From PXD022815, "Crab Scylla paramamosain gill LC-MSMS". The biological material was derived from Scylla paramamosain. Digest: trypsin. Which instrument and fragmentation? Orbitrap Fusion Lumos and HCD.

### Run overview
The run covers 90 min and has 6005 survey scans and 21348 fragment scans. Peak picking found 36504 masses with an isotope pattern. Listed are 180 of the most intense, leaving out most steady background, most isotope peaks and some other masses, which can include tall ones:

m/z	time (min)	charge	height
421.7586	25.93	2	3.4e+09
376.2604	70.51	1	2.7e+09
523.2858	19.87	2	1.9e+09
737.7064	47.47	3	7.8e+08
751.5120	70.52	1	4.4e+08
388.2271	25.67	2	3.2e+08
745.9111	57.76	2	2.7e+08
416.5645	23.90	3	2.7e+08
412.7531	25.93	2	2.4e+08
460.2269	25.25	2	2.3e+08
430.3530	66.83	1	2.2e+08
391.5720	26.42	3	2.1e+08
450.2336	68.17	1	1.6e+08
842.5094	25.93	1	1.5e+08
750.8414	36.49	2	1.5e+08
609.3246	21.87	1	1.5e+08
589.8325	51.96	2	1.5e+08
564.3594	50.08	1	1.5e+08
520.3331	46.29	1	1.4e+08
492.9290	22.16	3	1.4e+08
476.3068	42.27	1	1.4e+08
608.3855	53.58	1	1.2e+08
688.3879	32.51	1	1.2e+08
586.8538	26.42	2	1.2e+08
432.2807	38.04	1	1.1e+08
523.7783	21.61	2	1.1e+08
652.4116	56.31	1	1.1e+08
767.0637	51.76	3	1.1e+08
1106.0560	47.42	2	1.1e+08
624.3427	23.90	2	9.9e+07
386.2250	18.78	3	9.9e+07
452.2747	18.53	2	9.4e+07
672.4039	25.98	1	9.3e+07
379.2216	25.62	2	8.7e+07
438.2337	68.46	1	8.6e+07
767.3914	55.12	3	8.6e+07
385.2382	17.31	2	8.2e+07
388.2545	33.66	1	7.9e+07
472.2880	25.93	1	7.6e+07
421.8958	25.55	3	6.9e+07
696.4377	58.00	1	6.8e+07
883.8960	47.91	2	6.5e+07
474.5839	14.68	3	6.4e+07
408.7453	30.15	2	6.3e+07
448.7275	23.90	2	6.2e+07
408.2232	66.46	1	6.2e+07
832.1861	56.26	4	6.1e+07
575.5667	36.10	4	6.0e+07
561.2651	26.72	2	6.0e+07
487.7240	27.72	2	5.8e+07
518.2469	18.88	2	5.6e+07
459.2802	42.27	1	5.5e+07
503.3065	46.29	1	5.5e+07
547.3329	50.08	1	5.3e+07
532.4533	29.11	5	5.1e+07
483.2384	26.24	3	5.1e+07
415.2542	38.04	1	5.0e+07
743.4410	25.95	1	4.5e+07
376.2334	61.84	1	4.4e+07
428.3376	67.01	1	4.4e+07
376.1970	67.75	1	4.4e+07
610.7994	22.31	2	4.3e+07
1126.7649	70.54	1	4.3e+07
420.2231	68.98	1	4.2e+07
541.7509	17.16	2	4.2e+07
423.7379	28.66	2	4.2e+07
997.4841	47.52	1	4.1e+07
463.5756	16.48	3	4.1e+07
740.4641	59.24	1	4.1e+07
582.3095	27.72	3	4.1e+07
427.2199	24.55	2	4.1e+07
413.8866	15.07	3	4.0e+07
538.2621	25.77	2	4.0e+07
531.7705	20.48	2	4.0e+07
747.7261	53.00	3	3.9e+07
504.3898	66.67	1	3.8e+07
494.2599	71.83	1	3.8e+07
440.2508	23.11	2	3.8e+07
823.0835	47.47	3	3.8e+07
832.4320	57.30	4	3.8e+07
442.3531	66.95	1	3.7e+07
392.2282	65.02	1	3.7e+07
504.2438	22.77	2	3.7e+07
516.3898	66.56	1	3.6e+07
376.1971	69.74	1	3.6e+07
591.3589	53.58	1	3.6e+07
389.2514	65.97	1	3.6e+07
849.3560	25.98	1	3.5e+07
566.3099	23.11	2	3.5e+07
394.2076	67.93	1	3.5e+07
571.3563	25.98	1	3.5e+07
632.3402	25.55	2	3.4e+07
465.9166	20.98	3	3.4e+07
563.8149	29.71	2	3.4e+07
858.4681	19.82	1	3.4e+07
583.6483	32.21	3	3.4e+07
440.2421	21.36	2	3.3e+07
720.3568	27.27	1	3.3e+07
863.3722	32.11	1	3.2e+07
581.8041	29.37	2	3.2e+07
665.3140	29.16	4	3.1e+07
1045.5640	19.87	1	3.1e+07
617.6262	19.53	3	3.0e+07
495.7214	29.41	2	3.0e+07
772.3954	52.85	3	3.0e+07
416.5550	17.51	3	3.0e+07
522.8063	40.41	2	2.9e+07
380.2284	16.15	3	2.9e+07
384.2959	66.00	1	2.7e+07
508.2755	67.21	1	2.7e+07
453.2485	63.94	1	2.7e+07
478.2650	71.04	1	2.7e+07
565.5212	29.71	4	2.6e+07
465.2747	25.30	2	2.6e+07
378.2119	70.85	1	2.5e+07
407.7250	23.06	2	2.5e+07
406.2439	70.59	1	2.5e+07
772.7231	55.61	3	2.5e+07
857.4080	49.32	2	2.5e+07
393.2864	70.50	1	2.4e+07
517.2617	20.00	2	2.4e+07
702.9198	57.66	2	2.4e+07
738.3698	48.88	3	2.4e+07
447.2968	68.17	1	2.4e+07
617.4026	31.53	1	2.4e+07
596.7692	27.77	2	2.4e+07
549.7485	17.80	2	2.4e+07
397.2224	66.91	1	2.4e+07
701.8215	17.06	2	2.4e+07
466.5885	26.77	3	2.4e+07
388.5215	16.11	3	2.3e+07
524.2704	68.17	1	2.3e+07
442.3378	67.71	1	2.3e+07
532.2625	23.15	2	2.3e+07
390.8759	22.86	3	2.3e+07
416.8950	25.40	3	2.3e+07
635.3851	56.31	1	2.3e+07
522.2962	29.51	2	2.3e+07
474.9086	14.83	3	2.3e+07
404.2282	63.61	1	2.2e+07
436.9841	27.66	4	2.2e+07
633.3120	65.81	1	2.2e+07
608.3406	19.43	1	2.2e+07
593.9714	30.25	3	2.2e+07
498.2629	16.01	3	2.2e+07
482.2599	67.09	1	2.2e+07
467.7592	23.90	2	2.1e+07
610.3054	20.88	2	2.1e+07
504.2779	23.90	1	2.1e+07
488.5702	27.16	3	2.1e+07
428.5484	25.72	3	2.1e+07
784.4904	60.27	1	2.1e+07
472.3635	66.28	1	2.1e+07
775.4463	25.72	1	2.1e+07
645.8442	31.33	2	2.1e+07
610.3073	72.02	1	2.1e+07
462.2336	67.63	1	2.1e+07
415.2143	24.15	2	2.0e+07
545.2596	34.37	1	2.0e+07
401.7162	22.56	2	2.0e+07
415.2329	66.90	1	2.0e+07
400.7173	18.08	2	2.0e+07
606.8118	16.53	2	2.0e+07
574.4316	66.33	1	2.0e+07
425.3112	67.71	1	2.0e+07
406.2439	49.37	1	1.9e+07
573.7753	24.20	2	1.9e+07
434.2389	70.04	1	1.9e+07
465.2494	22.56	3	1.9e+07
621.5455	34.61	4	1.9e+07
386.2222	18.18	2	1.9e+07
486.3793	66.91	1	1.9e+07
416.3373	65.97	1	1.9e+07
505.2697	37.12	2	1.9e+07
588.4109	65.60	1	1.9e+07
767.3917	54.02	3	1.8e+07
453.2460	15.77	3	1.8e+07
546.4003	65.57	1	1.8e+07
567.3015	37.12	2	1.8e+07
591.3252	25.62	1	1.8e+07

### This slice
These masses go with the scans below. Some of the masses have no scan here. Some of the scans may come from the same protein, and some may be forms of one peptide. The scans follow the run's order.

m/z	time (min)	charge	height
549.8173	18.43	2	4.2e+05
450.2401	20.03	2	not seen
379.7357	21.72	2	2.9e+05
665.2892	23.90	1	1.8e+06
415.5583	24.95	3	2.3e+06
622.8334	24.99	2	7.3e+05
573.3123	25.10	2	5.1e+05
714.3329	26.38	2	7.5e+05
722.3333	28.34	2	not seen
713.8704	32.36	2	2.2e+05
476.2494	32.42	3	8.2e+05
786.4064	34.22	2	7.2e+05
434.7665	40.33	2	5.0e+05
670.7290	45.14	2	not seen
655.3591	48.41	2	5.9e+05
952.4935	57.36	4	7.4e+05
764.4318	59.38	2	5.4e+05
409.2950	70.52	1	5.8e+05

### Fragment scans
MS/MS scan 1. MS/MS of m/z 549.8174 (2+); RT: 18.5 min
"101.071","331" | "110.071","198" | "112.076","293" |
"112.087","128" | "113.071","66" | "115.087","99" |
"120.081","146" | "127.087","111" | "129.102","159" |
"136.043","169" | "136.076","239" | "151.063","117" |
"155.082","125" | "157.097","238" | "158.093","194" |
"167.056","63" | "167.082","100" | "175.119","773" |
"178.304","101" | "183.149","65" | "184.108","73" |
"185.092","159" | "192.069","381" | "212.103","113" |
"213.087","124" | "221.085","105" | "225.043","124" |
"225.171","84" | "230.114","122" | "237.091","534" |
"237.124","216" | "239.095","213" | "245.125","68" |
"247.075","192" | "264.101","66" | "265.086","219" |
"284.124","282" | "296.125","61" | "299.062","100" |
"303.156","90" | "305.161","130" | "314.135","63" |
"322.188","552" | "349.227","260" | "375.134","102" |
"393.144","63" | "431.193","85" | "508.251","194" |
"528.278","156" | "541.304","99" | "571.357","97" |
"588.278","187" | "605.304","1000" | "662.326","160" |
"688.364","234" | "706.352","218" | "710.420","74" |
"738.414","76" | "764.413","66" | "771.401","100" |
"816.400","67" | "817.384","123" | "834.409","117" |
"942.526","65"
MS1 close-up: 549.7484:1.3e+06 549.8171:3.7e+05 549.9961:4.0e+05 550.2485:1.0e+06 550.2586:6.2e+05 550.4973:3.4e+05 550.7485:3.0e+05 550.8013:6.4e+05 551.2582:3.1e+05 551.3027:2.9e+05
Assigned peaks: 175.119 y1; 158.093 y1-NH3; 528.278 b4; 112.087 imm R-NH3; 541.304 parent-NH3 2+; 571.357 y5; 738.414 b6; 710.420 a6; 245.125 y2-NH3; 942.526 y8
Sequence: RIEEPIVSR, 90%
From: Rho guanine nucleotide exchange factor 11 (O3P69_006705, A0AAW0U433)

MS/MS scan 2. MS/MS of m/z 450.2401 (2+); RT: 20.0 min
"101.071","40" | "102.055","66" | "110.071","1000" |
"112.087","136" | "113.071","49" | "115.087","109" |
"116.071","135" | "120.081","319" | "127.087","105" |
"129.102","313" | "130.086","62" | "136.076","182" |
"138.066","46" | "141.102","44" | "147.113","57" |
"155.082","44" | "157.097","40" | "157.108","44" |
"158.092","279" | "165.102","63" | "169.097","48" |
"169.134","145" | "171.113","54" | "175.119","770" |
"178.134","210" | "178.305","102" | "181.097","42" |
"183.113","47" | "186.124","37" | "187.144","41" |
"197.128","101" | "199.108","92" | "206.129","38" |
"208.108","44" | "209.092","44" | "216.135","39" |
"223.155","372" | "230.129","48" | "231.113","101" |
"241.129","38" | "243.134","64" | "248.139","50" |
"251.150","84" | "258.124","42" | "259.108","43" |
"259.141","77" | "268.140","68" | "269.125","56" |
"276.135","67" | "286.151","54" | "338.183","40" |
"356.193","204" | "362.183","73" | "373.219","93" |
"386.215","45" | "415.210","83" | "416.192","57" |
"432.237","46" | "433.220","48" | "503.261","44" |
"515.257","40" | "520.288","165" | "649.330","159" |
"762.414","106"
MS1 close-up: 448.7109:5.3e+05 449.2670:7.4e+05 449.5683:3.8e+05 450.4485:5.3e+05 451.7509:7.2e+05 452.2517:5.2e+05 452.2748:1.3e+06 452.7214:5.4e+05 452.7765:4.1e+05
Assigned peaks: 110.071 imm H; 175.119 y1; 223.155 a2; 120.081 imm F; 158.092 y1-NH3; 356.193 y3-NH3; 520.288 y4; 649.330 y5; 112.087 imm R-NH3; 762.414 y6; 373.219 y3; 199.108 int(PT); 251.150 b2; 259.141 y2-NH3; 362.183 b3-H2O; 102.055 imm E; 243.134 int(IE); 171.113 int(PT-CO); 157.108 y1-H2O; 503.261 y4-NH3; 181.097 int(PT-H2O)
Sequence: HIEFPTR, 99%
From: GPR158/179 extracellular domain-containing protein (O3P69_010190, A0AAW0TT73)

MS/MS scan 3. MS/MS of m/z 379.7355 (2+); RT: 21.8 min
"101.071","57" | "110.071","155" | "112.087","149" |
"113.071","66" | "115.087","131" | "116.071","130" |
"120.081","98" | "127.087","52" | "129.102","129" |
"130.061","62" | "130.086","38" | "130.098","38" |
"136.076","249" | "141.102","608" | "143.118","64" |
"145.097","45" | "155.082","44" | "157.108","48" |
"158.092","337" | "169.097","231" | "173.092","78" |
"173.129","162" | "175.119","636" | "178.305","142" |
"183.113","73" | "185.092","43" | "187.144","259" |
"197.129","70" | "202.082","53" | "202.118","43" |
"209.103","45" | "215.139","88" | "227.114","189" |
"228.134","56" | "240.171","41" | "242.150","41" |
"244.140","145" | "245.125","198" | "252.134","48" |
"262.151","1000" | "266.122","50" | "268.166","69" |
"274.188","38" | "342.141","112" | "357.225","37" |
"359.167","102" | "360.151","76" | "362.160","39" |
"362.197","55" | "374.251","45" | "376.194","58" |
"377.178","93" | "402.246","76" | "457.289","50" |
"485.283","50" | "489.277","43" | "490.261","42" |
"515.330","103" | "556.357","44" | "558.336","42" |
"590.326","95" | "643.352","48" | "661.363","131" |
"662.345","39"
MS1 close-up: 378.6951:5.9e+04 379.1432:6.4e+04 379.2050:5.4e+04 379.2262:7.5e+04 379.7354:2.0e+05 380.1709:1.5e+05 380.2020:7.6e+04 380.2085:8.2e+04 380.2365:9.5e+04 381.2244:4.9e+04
Assigned peaks: 175.119 y1; 158.092 y1-NH3; 227.114 b2-NH3; 112.087 imm R-NH3; 244.140 b2; 515.330 y5; 402.246 y4; 157.108 y1-H2O; 357.225 b3
Sequence: RSLLGGR, 50%
From: Mutator-like transposase domain-containing protein (O3P69_007862, A0AAW0SJ95), if the peptide is right

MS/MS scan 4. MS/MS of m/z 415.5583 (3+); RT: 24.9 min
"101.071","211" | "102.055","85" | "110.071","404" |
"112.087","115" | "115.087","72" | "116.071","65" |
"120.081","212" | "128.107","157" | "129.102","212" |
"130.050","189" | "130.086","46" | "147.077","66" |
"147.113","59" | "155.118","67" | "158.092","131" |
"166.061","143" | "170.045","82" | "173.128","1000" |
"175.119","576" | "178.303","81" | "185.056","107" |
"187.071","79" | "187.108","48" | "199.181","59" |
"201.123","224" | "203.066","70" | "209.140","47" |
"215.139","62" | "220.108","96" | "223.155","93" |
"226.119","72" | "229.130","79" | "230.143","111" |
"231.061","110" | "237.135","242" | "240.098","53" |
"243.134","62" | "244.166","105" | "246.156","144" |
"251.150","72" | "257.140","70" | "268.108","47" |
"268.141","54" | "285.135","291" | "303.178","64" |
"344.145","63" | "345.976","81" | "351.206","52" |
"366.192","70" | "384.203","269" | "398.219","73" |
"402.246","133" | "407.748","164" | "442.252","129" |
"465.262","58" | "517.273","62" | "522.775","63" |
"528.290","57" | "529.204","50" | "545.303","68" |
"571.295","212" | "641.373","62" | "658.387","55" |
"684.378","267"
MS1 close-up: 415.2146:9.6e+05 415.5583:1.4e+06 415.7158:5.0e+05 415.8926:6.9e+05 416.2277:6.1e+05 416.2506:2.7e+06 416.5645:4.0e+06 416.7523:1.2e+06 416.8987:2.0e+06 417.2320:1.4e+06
Assigned peaks: 173.128 a2; 175.119 y1; 684.378 y5-NH3; 201.123 b2; 571.295 y4-NH3; 101.071 imm Q; 407.748 y6 2+; 158.092 y1-NH3; 442.252 y3-NH3; 112.087 imm R-NH3; 230.143 y3 2+; 102.055 imm E; 522.775 y8 2+; 344.145 int(DDI); 465.262 y7 2+; 351.206 y5 2+
Sequence: TVDDILEQRR, 99%
From: EGF-like domain-containing protein (O3P69_001466, A0AAW0UXX4)

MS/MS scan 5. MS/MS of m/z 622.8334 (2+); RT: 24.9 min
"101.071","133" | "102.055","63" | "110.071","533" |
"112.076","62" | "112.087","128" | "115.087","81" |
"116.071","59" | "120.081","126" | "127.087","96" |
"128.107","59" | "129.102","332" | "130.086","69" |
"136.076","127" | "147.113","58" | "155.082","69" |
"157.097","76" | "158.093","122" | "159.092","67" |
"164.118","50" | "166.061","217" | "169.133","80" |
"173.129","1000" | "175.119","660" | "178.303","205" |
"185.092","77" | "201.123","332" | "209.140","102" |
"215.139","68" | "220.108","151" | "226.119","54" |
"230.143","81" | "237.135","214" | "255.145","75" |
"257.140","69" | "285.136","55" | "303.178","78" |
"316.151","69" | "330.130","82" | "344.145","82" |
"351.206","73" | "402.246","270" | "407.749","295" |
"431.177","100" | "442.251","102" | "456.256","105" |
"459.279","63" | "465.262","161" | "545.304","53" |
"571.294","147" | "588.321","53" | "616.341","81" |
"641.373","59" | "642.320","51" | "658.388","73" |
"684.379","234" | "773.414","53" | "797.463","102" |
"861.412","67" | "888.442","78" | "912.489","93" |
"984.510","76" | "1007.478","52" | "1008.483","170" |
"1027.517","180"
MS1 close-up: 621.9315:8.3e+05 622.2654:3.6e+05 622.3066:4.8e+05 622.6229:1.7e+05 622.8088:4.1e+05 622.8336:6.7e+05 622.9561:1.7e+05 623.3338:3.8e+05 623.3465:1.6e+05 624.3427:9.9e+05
The same neutral mass as scan 4, at another charge and at about the same time. The peaks in common include scan 4's b2, y1, y5 2+, y6 2+ and y7 2+.
Assigned peaks: 173.129 a2; 175.119 y1; 201.123 b2; 407.749 y6 2+; 684.379 y5-NH3; 1027.517 y8-NH3; 465.262 y7 2+; 571.294 y4-NH3; 101.071 imm Q; 112.087 imm R-NH3; 158.093 y1-NH3; 456.256 y7-H2O 2+; 442.251 y3-NH3; 797.463 y6-NH3; 431.177 b4; 912.489 y7-NH3; 344.145 int(DDI); 330.130 int(VDD); 351.206 y5 2+; 316.151 b3; 459.279 y3; 102.055 imm E; 588.321 y4
Sequence: TVDDILEQRR, 99%
From: EGF-like domain-containing protein (O3P69_001466, A0AAW0UXX4)

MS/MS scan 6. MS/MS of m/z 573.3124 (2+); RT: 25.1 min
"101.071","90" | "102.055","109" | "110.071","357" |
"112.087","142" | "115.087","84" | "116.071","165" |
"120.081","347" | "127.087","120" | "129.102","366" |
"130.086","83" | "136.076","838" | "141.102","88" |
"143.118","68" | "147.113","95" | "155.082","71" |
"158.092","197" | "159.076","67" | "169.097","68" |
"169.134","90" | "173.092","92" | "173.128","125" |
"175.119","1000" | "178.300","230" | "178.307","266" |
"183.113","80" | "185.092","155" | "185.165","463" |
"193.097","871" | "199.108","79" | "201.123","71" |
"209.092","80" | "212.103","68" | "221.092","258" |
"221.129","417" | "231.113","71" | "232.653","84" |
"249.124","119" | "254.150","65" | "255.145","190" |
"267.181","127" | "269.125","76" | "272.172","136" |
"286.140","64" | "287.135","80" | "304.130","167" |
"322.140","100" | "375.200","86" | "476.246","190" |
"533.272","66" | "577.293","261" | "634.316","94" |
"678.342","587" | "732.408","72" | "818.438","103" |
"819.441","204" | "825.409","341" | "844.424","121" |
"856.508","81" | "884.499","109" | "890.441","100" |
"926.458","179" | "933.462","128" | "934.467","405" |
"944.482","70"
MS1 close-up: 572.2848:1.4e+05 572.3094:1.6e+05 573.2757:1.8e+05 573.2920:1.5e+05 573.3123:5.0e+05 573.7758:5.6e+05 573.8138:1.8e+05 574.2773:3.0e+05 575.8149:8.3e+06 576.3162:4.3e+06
Assigned peaks: 175.119 y1; 185.165 a2; 158.092 y1-NH3; 255.145 y2-NH3; 112.087 imm R-NH3; 272.172 y2; 933.462 y9; 818.438 y8
Sequence: LVDSGSLTTPR, 90%
From: Uncharacterized protein (O3P69_000262, A0AAW0V0F3)
Probable co-eluting peptide: GYTFTTTAER [z=2] - 221.092 b2; 322.140 b3; 375.200 y3; 476.246 y4; 577.293 y5; 678.342 y6; 825.409 y7; 926.458 y8

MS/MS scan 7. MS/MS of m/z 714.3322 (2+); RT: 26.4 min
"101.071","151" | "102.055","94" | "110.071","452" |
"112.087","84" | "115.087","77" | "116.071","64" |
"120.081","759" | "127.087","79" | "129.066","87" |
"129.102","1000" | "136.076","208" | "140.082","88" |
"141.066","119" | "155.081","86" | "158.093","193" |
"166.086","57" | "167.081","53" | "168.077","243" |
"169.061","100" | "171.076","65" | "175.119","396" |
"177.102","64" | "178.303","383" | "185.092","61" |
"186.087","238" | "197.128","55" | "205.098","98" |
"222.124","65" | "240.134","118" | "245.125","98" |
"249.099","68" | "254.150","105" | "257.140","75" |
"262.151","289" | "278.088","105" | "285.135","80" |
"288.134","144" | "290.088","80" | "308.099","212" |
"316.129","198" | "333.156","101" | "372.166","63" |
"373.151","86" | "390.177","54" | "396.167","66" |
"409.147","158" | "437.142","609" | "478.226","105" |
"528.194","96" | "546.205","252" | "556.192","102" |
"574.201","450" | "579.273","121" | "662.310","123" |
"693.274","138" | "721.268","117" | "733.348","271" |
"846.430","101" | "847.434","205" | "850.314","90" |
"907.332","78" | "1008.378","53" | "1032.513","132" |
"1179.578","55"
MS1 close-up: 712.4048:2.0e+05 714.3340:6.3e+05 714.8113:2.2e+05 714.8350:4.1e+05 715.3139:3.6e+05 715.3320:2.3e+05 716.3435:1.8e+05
Assigned peaks: 120.081 imm F; 175.119 y1; 262.151 y2; 733.348 y7-CH4SO; 168.077 b2-H2O; 186.087 b2; 316.129 b3-NH3; 158.093 a2; 101.071 a1; 662.310 y6-CH4SO; 579.273 y5; 478.226 y4; 333.156 b3; 846.430 y8-CH4SO; 169.061 b2-NH3; 245.125 y2-NH3; 102.055 imm E; 373.151 b4-NH3; 112.087 imm R-NH3; 372.166 b4-H2O; 390.177 b4
Sequence: QGFGQLAM[Oxidation]TSESR, 99%
From: Trifunctional enzyme subunit alpha, mitochondrial (O3P69_019337, A0AAW0SVH0)

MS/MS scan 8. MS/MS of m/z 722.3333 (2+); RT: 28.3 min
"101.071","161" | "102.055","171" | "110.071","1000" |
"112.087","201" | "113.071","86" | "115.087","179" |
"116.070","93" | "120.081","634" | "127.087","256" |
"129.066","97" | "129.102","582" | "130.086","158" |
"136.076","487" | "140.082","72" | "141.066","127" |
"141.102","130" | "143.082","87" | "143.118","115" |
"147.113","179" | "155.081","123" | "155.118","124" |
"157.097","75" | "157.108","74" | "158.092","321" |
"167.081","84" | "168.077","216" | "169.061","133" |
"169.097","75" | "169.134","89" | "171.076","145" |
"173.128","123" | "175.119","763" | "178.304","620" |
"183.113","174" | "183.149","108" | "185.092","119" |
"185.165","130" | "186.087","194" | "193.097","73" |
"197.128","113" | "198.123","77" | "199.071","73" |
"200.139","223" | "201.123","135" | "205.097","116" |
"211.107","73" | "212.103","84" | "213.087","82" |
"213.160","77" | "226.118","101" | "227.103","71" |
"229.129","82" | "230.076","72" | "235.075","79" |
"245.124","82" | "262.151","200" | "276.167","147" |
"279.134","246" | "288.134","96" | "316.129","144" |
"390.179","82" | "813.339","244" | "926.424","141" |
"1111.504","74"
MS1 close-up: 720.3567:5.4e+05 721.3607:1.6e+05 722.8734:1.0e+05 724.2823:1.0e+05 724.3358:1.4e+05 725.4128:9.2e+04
Relative to scan 7, this peptide measures about 16.00 Da heavier. Recurring here: scan 7's b2, b4, y1 and y2.
Assigned peaks: 175.119 y1; 120.081 imm F; 158.092 a2; 813.339 y7; 168.077 b2-H2O; 112.087 imm R-NH3; 262.151 y2; 186.087 b2; 102.055 imm E; 101.071 a1; 316.129 b3-NH3; 926.424 y8; 169.061 b2-NH3; 390.179 b4; 245.124 y2-NH3; 157.108 y1-H2O; 1111.504 y10
Sequence: QGFGQLAM[Dioxidation]TSESR, 85%
From: Trifunctional enzyme subunit alpha, mitochondrial (O3P69_019337, A0AAW0SVH0)

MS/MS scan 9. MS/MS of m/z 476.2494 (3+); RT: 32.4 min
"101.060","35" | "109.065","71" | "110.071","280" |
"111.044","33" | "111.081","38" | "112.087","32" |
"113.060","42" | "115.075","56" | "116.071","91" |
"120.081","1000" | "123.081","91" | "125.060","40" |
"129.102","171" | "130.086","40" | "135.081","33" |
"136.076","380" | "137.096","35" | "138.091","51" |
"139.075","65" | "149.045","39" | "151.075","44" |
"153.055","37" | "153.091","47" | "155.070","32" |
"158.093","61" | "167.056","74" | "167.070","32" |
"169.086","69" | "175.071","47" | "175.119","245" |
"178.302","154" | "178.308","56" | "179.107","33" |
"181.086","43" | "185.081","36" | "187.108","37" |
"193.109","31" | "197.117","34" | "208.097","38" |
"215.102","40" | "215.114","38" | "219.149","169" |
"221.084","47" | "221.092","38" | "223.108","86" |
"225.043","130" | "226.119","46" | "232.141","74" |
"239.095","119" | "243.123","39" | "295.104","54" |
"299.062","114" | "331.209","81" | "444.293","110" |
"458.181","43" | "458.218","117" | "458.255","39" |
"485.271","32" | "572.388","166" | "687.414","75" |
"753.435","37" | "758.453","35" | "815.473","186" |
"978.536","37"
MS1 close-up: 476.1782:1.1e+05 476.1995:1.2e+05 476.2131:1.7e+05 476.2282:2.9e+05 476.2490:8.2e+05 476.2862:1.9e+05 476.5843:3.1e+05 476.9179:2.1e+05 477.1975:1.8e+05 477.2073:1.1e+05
Assigned peaks: 120.081 imm F; 136.076 imm Y; 175.119 y1; 815.473 y8; 219.149 a2; 572.388 y5; 444.293 y4; 331.209 y3; 687.414 y6; 232.141 y2; 158.093 y1-NH3; 215.102 int(VD); 215.114 y2-NH3; 221.092 int(YG); 187.108 int(VD-CO); 978.536 y9; 758.453 y7; 112.087 imm R-NH3
Sequence: FVDSYGADKLVGR, 99%
From: Trifunctional enzyme subunit alpha, mitochondrial (O3P69_019337, A0AAW0SVH0)

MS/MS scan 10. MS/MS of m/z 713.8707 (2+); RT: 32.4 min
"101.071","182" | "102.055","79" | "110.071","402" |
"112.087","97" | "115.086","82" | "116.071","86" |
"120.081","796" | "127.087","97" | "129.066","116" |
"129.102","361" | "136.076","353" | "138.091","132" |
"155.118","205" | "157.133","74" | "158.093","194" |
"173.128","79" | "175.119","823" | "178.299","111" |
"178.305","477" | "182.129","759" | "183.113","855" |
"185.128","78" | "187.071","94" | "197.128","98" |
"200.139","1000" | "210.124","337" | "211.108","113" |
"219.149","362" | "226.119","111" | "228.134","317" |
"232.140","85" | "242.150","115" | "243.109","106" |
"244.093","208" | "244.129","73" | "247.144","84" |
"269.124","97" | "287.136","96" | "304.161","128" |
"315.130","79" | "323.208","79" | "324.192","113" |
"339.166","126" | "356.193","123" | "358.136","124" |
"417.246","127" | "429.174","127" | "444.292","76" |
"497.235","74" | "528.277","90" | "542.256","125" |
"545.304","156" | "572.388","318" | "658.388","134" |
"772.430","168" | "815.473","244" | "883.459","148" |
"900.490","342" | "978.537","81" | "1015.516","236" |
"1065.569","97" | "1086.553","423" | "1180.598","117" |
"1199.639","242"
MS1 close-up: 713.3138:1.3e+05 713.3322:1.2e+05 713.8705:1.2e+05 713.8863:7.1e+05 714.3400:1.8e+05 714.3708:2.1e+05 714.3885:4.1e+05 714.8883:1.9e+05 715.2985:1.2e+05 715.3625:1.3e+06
Same neutral mass as scan 9, at another charge and at about the same time. Recurring here: that scan's y1, y2, y4, y5, y8 and y9.
Assigned peaks: 175.119 y1; 120.081 imm F; 219.149 a2; 136.076 imm Y; 572.388 y5; 815.473 y8; 244.093 int(GAD); 158.093 y1-NH3; 1180.598 y11; 112.087 imm R-NH3; 1065.569 y10; 232.140 y2; 247.144 b2; 978.537 y9; 444.292 y4
Sequence: FVDSYGADKLVGR, 99%
From: Trifunctional enzyme subunit alpha, mitochondrial (O3P69_019337, A0AAW0SVH0)

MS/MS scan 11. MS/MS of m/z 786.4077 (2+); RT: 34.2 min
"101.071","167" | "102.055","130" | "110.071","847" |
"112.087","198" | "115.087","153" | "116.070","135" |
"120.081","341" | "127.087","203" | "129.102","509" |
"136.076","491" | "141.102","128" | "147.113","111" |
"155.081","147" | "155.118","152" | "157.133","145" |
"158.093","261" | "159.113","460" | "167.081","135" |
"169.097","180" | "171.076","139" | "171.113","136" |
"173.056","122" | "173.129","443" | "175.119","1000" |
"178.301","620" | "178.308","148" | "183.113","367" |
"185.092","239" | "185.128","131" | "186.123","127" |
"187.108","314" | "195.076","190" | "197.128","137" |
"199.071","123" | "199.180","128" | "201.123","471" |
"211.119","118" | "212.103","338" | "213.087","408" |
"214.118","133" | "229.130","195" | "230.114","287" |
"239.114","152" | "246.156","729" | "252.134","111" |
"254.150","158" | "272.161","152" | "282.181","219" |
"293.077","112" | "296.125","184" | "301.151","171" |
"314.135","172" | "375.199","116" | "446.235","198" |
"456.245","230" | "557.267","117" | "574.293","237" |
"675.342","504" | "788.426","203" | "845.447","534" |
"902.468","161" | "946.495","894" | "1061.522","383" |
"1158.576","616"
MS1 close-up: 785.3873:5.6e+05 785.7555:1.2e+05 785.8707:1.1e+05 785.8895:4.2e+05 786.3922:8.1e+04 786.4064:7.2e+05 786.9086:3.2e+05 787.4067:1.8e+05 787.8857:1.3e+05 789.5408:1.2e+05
Assigned peaks: 175.119 y1; 946.495 y9; 246.156 y2; 1158.576 y11; 845.447 y8; 675.342 y6; 201.123 b2; 159.113 int(SV-CO); 173.129 a2; 213.087 int(PD); 1061.522 y10; 183.113 b2-H2O; 212.103 int(NP); 187.108 int(SV); 230.114 int(TQ); 158.093 y1-NH3; 185.092 int(PD-CO); 574.293 y5; 282.181 b3-H2O; 788.426 y7; 446.235 y4; 112.087 imm R-NH3; 229.130 y2-NH3; 296.125 int(PDT-H2O); 169.097 int(SV-H2O); 314.135 int(PDT); 301.151 int(SVN); 101.071 imm Q; 254.150 int(TGL-H2O); 272.161 int(TGL); 171.113 int(GL); 214.118 int(VN); 102.055 imm E; 186.123 int(VN-CO); 557.267 y5-NH3; 375.199 y3
Sequence: LSVNPDTGLTQAEAR, 99%
From: Sodium/potassium-transporting ATPase subunit alpha (O3P69_015889, A0AAW0T825)

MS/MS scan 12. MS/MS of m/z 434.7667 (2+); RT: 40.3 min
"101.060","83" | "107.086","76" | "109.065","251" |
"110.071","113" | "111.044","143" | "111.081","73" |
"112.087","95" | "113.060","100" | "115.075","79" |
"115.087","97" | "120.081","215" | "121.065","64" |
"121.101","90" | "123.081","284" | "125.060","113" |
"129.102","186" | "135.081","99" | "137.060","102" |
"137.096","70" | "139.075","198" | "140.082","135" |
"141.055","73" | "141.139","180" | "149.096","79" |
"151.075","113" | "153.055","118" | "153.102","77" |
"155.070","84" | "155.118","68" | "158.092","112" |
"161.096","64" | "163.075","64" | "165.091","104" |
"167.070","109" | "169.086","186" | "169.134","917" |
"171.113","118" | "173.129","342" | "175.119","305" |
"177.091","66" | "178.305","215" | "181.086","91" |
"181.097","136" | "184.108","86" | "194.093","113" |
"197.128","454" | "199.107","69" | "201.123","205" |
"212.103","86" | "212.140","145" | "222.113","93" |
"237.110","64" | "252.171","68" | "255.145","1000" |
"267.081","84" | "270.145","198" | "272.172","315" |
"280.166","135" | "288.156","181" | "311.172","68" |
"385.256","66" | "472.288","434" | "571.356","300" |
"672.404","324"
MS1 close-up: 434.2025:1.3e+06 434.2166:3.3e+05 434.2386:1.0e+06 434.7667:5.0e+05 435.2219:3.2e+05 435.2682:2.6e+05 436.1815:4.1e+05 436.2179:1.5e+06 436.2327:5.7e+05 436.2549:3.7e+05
Assigned peaks: none made
Sequence: no peptide assigned

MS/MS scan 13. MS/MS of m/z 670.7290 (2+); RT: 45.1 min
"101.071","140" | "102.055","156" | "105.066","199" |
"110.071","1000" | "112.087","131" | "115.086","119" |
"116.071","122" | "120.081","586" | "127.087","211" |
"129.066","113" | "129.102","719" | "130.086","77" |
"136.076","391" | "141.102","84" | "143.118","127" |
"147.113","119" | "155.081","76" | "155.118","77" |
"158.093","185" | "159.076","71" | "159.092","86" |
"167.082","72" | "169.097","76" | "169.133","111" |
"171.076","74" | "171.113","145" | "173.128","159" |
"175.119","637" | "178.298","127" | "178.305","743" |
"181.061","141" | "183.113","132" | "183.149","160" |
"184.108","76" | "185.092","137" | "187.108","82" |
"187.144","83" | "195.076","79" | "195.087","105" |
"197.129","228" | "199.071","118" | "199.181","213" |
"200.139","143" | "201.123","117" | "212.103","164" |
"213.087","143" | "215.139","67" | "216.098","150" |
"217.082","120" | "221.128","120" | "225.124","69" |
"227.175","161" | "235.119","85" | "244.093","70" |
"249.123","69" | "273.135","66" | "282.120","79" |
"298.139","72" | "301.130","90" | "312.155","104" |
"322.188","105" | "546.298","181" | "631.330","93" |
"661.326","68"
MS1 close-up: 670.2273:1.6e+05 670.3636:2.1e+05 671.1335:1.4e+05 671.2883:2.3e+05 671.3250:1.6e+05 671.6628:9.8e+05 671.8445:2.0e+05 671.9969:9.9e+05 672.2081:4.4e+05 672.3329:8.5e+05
Assigned peaks: none made
Sequence: unidentified

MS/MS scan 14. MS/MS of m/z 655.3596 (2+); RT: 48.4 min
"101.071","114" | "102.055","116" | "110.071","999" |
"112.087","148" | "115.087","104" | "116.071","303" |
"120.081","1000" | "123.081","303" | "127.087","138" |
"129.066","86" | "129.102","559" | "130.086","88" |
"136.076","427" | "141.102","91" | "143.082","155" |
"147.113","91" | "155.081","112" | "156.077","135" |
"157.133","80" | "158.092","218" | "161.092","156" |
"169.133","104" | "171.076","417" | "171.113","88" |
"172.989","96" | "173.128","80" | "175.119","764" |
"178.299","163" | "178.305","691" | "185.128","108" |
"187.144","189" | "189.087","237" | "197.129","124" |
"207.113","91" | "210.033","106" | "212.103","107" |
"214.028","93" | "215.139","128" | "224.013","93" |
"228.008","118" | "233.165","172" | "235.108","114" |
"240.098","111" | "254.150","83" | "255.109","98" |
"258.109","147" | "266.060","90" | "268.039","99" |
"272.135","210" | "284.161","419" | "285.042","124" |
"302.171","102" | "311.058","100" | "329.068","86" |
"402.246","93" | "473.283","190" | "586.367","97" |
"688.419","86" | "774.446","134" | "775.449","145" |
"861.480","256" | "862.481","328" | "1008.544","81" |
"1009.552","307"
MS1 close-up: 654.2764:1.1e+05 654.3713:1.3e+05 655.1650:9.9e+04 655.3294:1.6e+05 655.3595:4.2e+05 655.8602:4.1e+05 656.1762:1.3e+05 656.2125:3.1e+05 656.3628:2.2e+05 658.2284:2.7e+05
Assigned peaks: 120.081 imm F; 175.119 y1; 284.161 b3-H2O; 171.076 b2-H2O; 861.480 y8; 189.087 b2; 158.092 y1-NH3; 272.135 y2-NH3; 473.283 y4; 161.092 a2; 112.087 imm R-NH3; 774.446 y7; 302.171 b3; 586.367 y5; 402.246 y3; 1008.544 y9
Sequence: STLFSSTLALNR, 99%
From: EGF-like domain-containing protein (O3P69_001466, A0AAW0UXX4)

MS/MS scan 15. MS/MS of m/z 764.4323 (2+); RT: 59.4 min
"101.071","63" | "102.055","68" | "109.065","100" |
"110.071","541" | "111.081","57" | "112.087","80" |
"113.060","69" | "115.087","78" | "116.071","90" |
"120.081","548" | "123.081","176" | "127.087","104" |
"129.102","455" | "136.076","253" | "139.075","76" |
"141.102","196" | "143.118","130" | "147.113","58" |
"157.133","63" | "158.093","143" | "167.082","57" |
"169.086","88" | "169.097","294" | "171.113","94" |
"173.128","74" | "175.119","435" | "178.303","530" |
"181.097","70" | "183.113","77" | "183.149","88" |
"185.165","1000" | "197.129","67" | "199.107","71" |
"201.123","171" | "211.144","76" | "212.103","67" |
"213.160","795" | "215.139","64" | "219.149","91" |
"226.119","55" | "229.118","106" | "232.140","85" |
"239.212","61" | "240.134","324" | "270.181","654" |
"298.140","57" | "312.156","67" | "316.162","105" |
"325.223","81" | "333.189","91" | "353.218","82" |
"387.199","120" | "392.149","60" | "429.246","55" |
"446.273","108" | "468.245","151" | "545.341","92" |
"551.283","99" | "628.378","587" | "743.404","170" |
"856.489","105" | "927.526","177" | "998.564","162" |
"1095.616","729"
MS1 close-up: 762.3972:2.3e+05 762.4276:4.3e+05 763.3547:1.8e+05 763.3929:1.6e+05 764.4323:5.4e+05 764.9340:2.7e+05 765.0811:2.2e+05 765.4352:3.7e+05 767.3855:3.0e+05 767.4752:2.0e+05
Assigned peaks: 185.165 a2; 213.160 b2; 1095.616 y11-CH4SO; 270.181 b3; 628.378 y6-CH4SO; 175.119 y1; 240.134 int(PAA); 927.526 y9-CH4SO; 743.404 y7-CH4SO; 998.564 y10-CH4SO; 468.245 int(PAALD); 158.093 y1-NH3; 446.273 y4; 316.162 y3-NH3; 856.489 y8-CH4SO; 545.341 y5; 333.189 y3; 232.140 y2; 353.218 int(VGVP); 112.087 imm R-NH3; 429.246 y4-NH3
Sequence: LVGVPAALDM[Oxidation]VLTGR, 99%
From: Trifunctional enzyme subunit alpha, mitochondrial (O3P69_019337, A0AAW0SVH0)

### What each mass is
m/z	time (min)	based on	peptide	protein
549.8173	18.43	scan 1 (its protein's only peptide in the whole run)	RIEEPIVSR	Rho guanine nucleotide exchange factor 11 (A0AAW0U433) (rests on one peptide)
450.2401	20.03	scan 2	HIEFPTR	GPR158/179 extracellular domain-containing protein (A0AAW0TT73)
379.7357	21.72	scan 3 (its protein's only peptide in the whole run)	RSLLGGR (uncertain)	Mutator-like transposase domain-containing protein (A0AAW0SJ95), if the peptide is right (rests on one peptide)
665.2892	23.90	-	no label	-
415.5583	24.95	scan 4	TVDDILEQRR	EGF-like domain-containing protein (A0AAW0UXX4)
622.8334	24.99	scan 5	TVDDILEQRR	EGF-like domain-containing protein (A0AAW0UXX4)
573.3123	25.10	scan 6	LVDSGSLTTPR	Uncharacterized protein (A0AAW0V0F3)
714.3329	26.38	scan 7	QGFGQLAM[Oxidation]TSESR	Trifunctional enzyme subunit alpha, mitochondrial (A0AAW0SVH0)
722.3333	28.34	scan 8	QGFGQLAM[Dioxidation]TSESR	Trifunctional enzyme subunit alpha, mitochondrial (A0AAW0SVH0)
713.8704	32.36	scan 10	FVDSYGADKLVGR	Trifunctional enzyme subunit alpha, mitochondrial (A0AAW0SVH0)
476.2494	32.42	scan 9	FVDSYGADKLVGR	Trifunctional enzyme subunit alpha, mitochondrial (A0AAW0SVH0)
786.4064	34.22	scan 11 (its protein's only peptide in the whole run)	LSVNPDTGLTQAEAR	Sodium/potassium-transporting ATPase subunit alpha (A0AAW0T825) (rests on one peptide)
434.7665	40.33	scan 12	no label	-
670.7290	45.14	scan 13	no label	-
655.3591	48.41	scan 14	STLFSSTLALNR	EGF-like domain-containing protein (A0AAW0UXX4)
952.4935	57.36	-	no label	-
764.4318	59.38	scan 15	LVGVPAALDM[Oxidation]VLTGR	Trifunctional enzyme subunit alpha, mitochondrial (A0AAW0SVH0)
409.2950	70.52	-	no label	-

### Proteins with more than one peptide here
- Scans 4, 5 and 14: 2 peptides of EGF-like domain-containing protein (O3P69_001466, A0AAW0UXX4). These scans cover residues 58-67 and 88-99 of its 764 residues.
- Scans 7, 8, 9, 10 and 15: 3 peptides of Trifunctional enzyme subunit alpha, mitochondrial (O3P69_019337, A0AAW0SVH0). These scans cover residues 187-201, 322-334 and 717-729 of its 761 residues.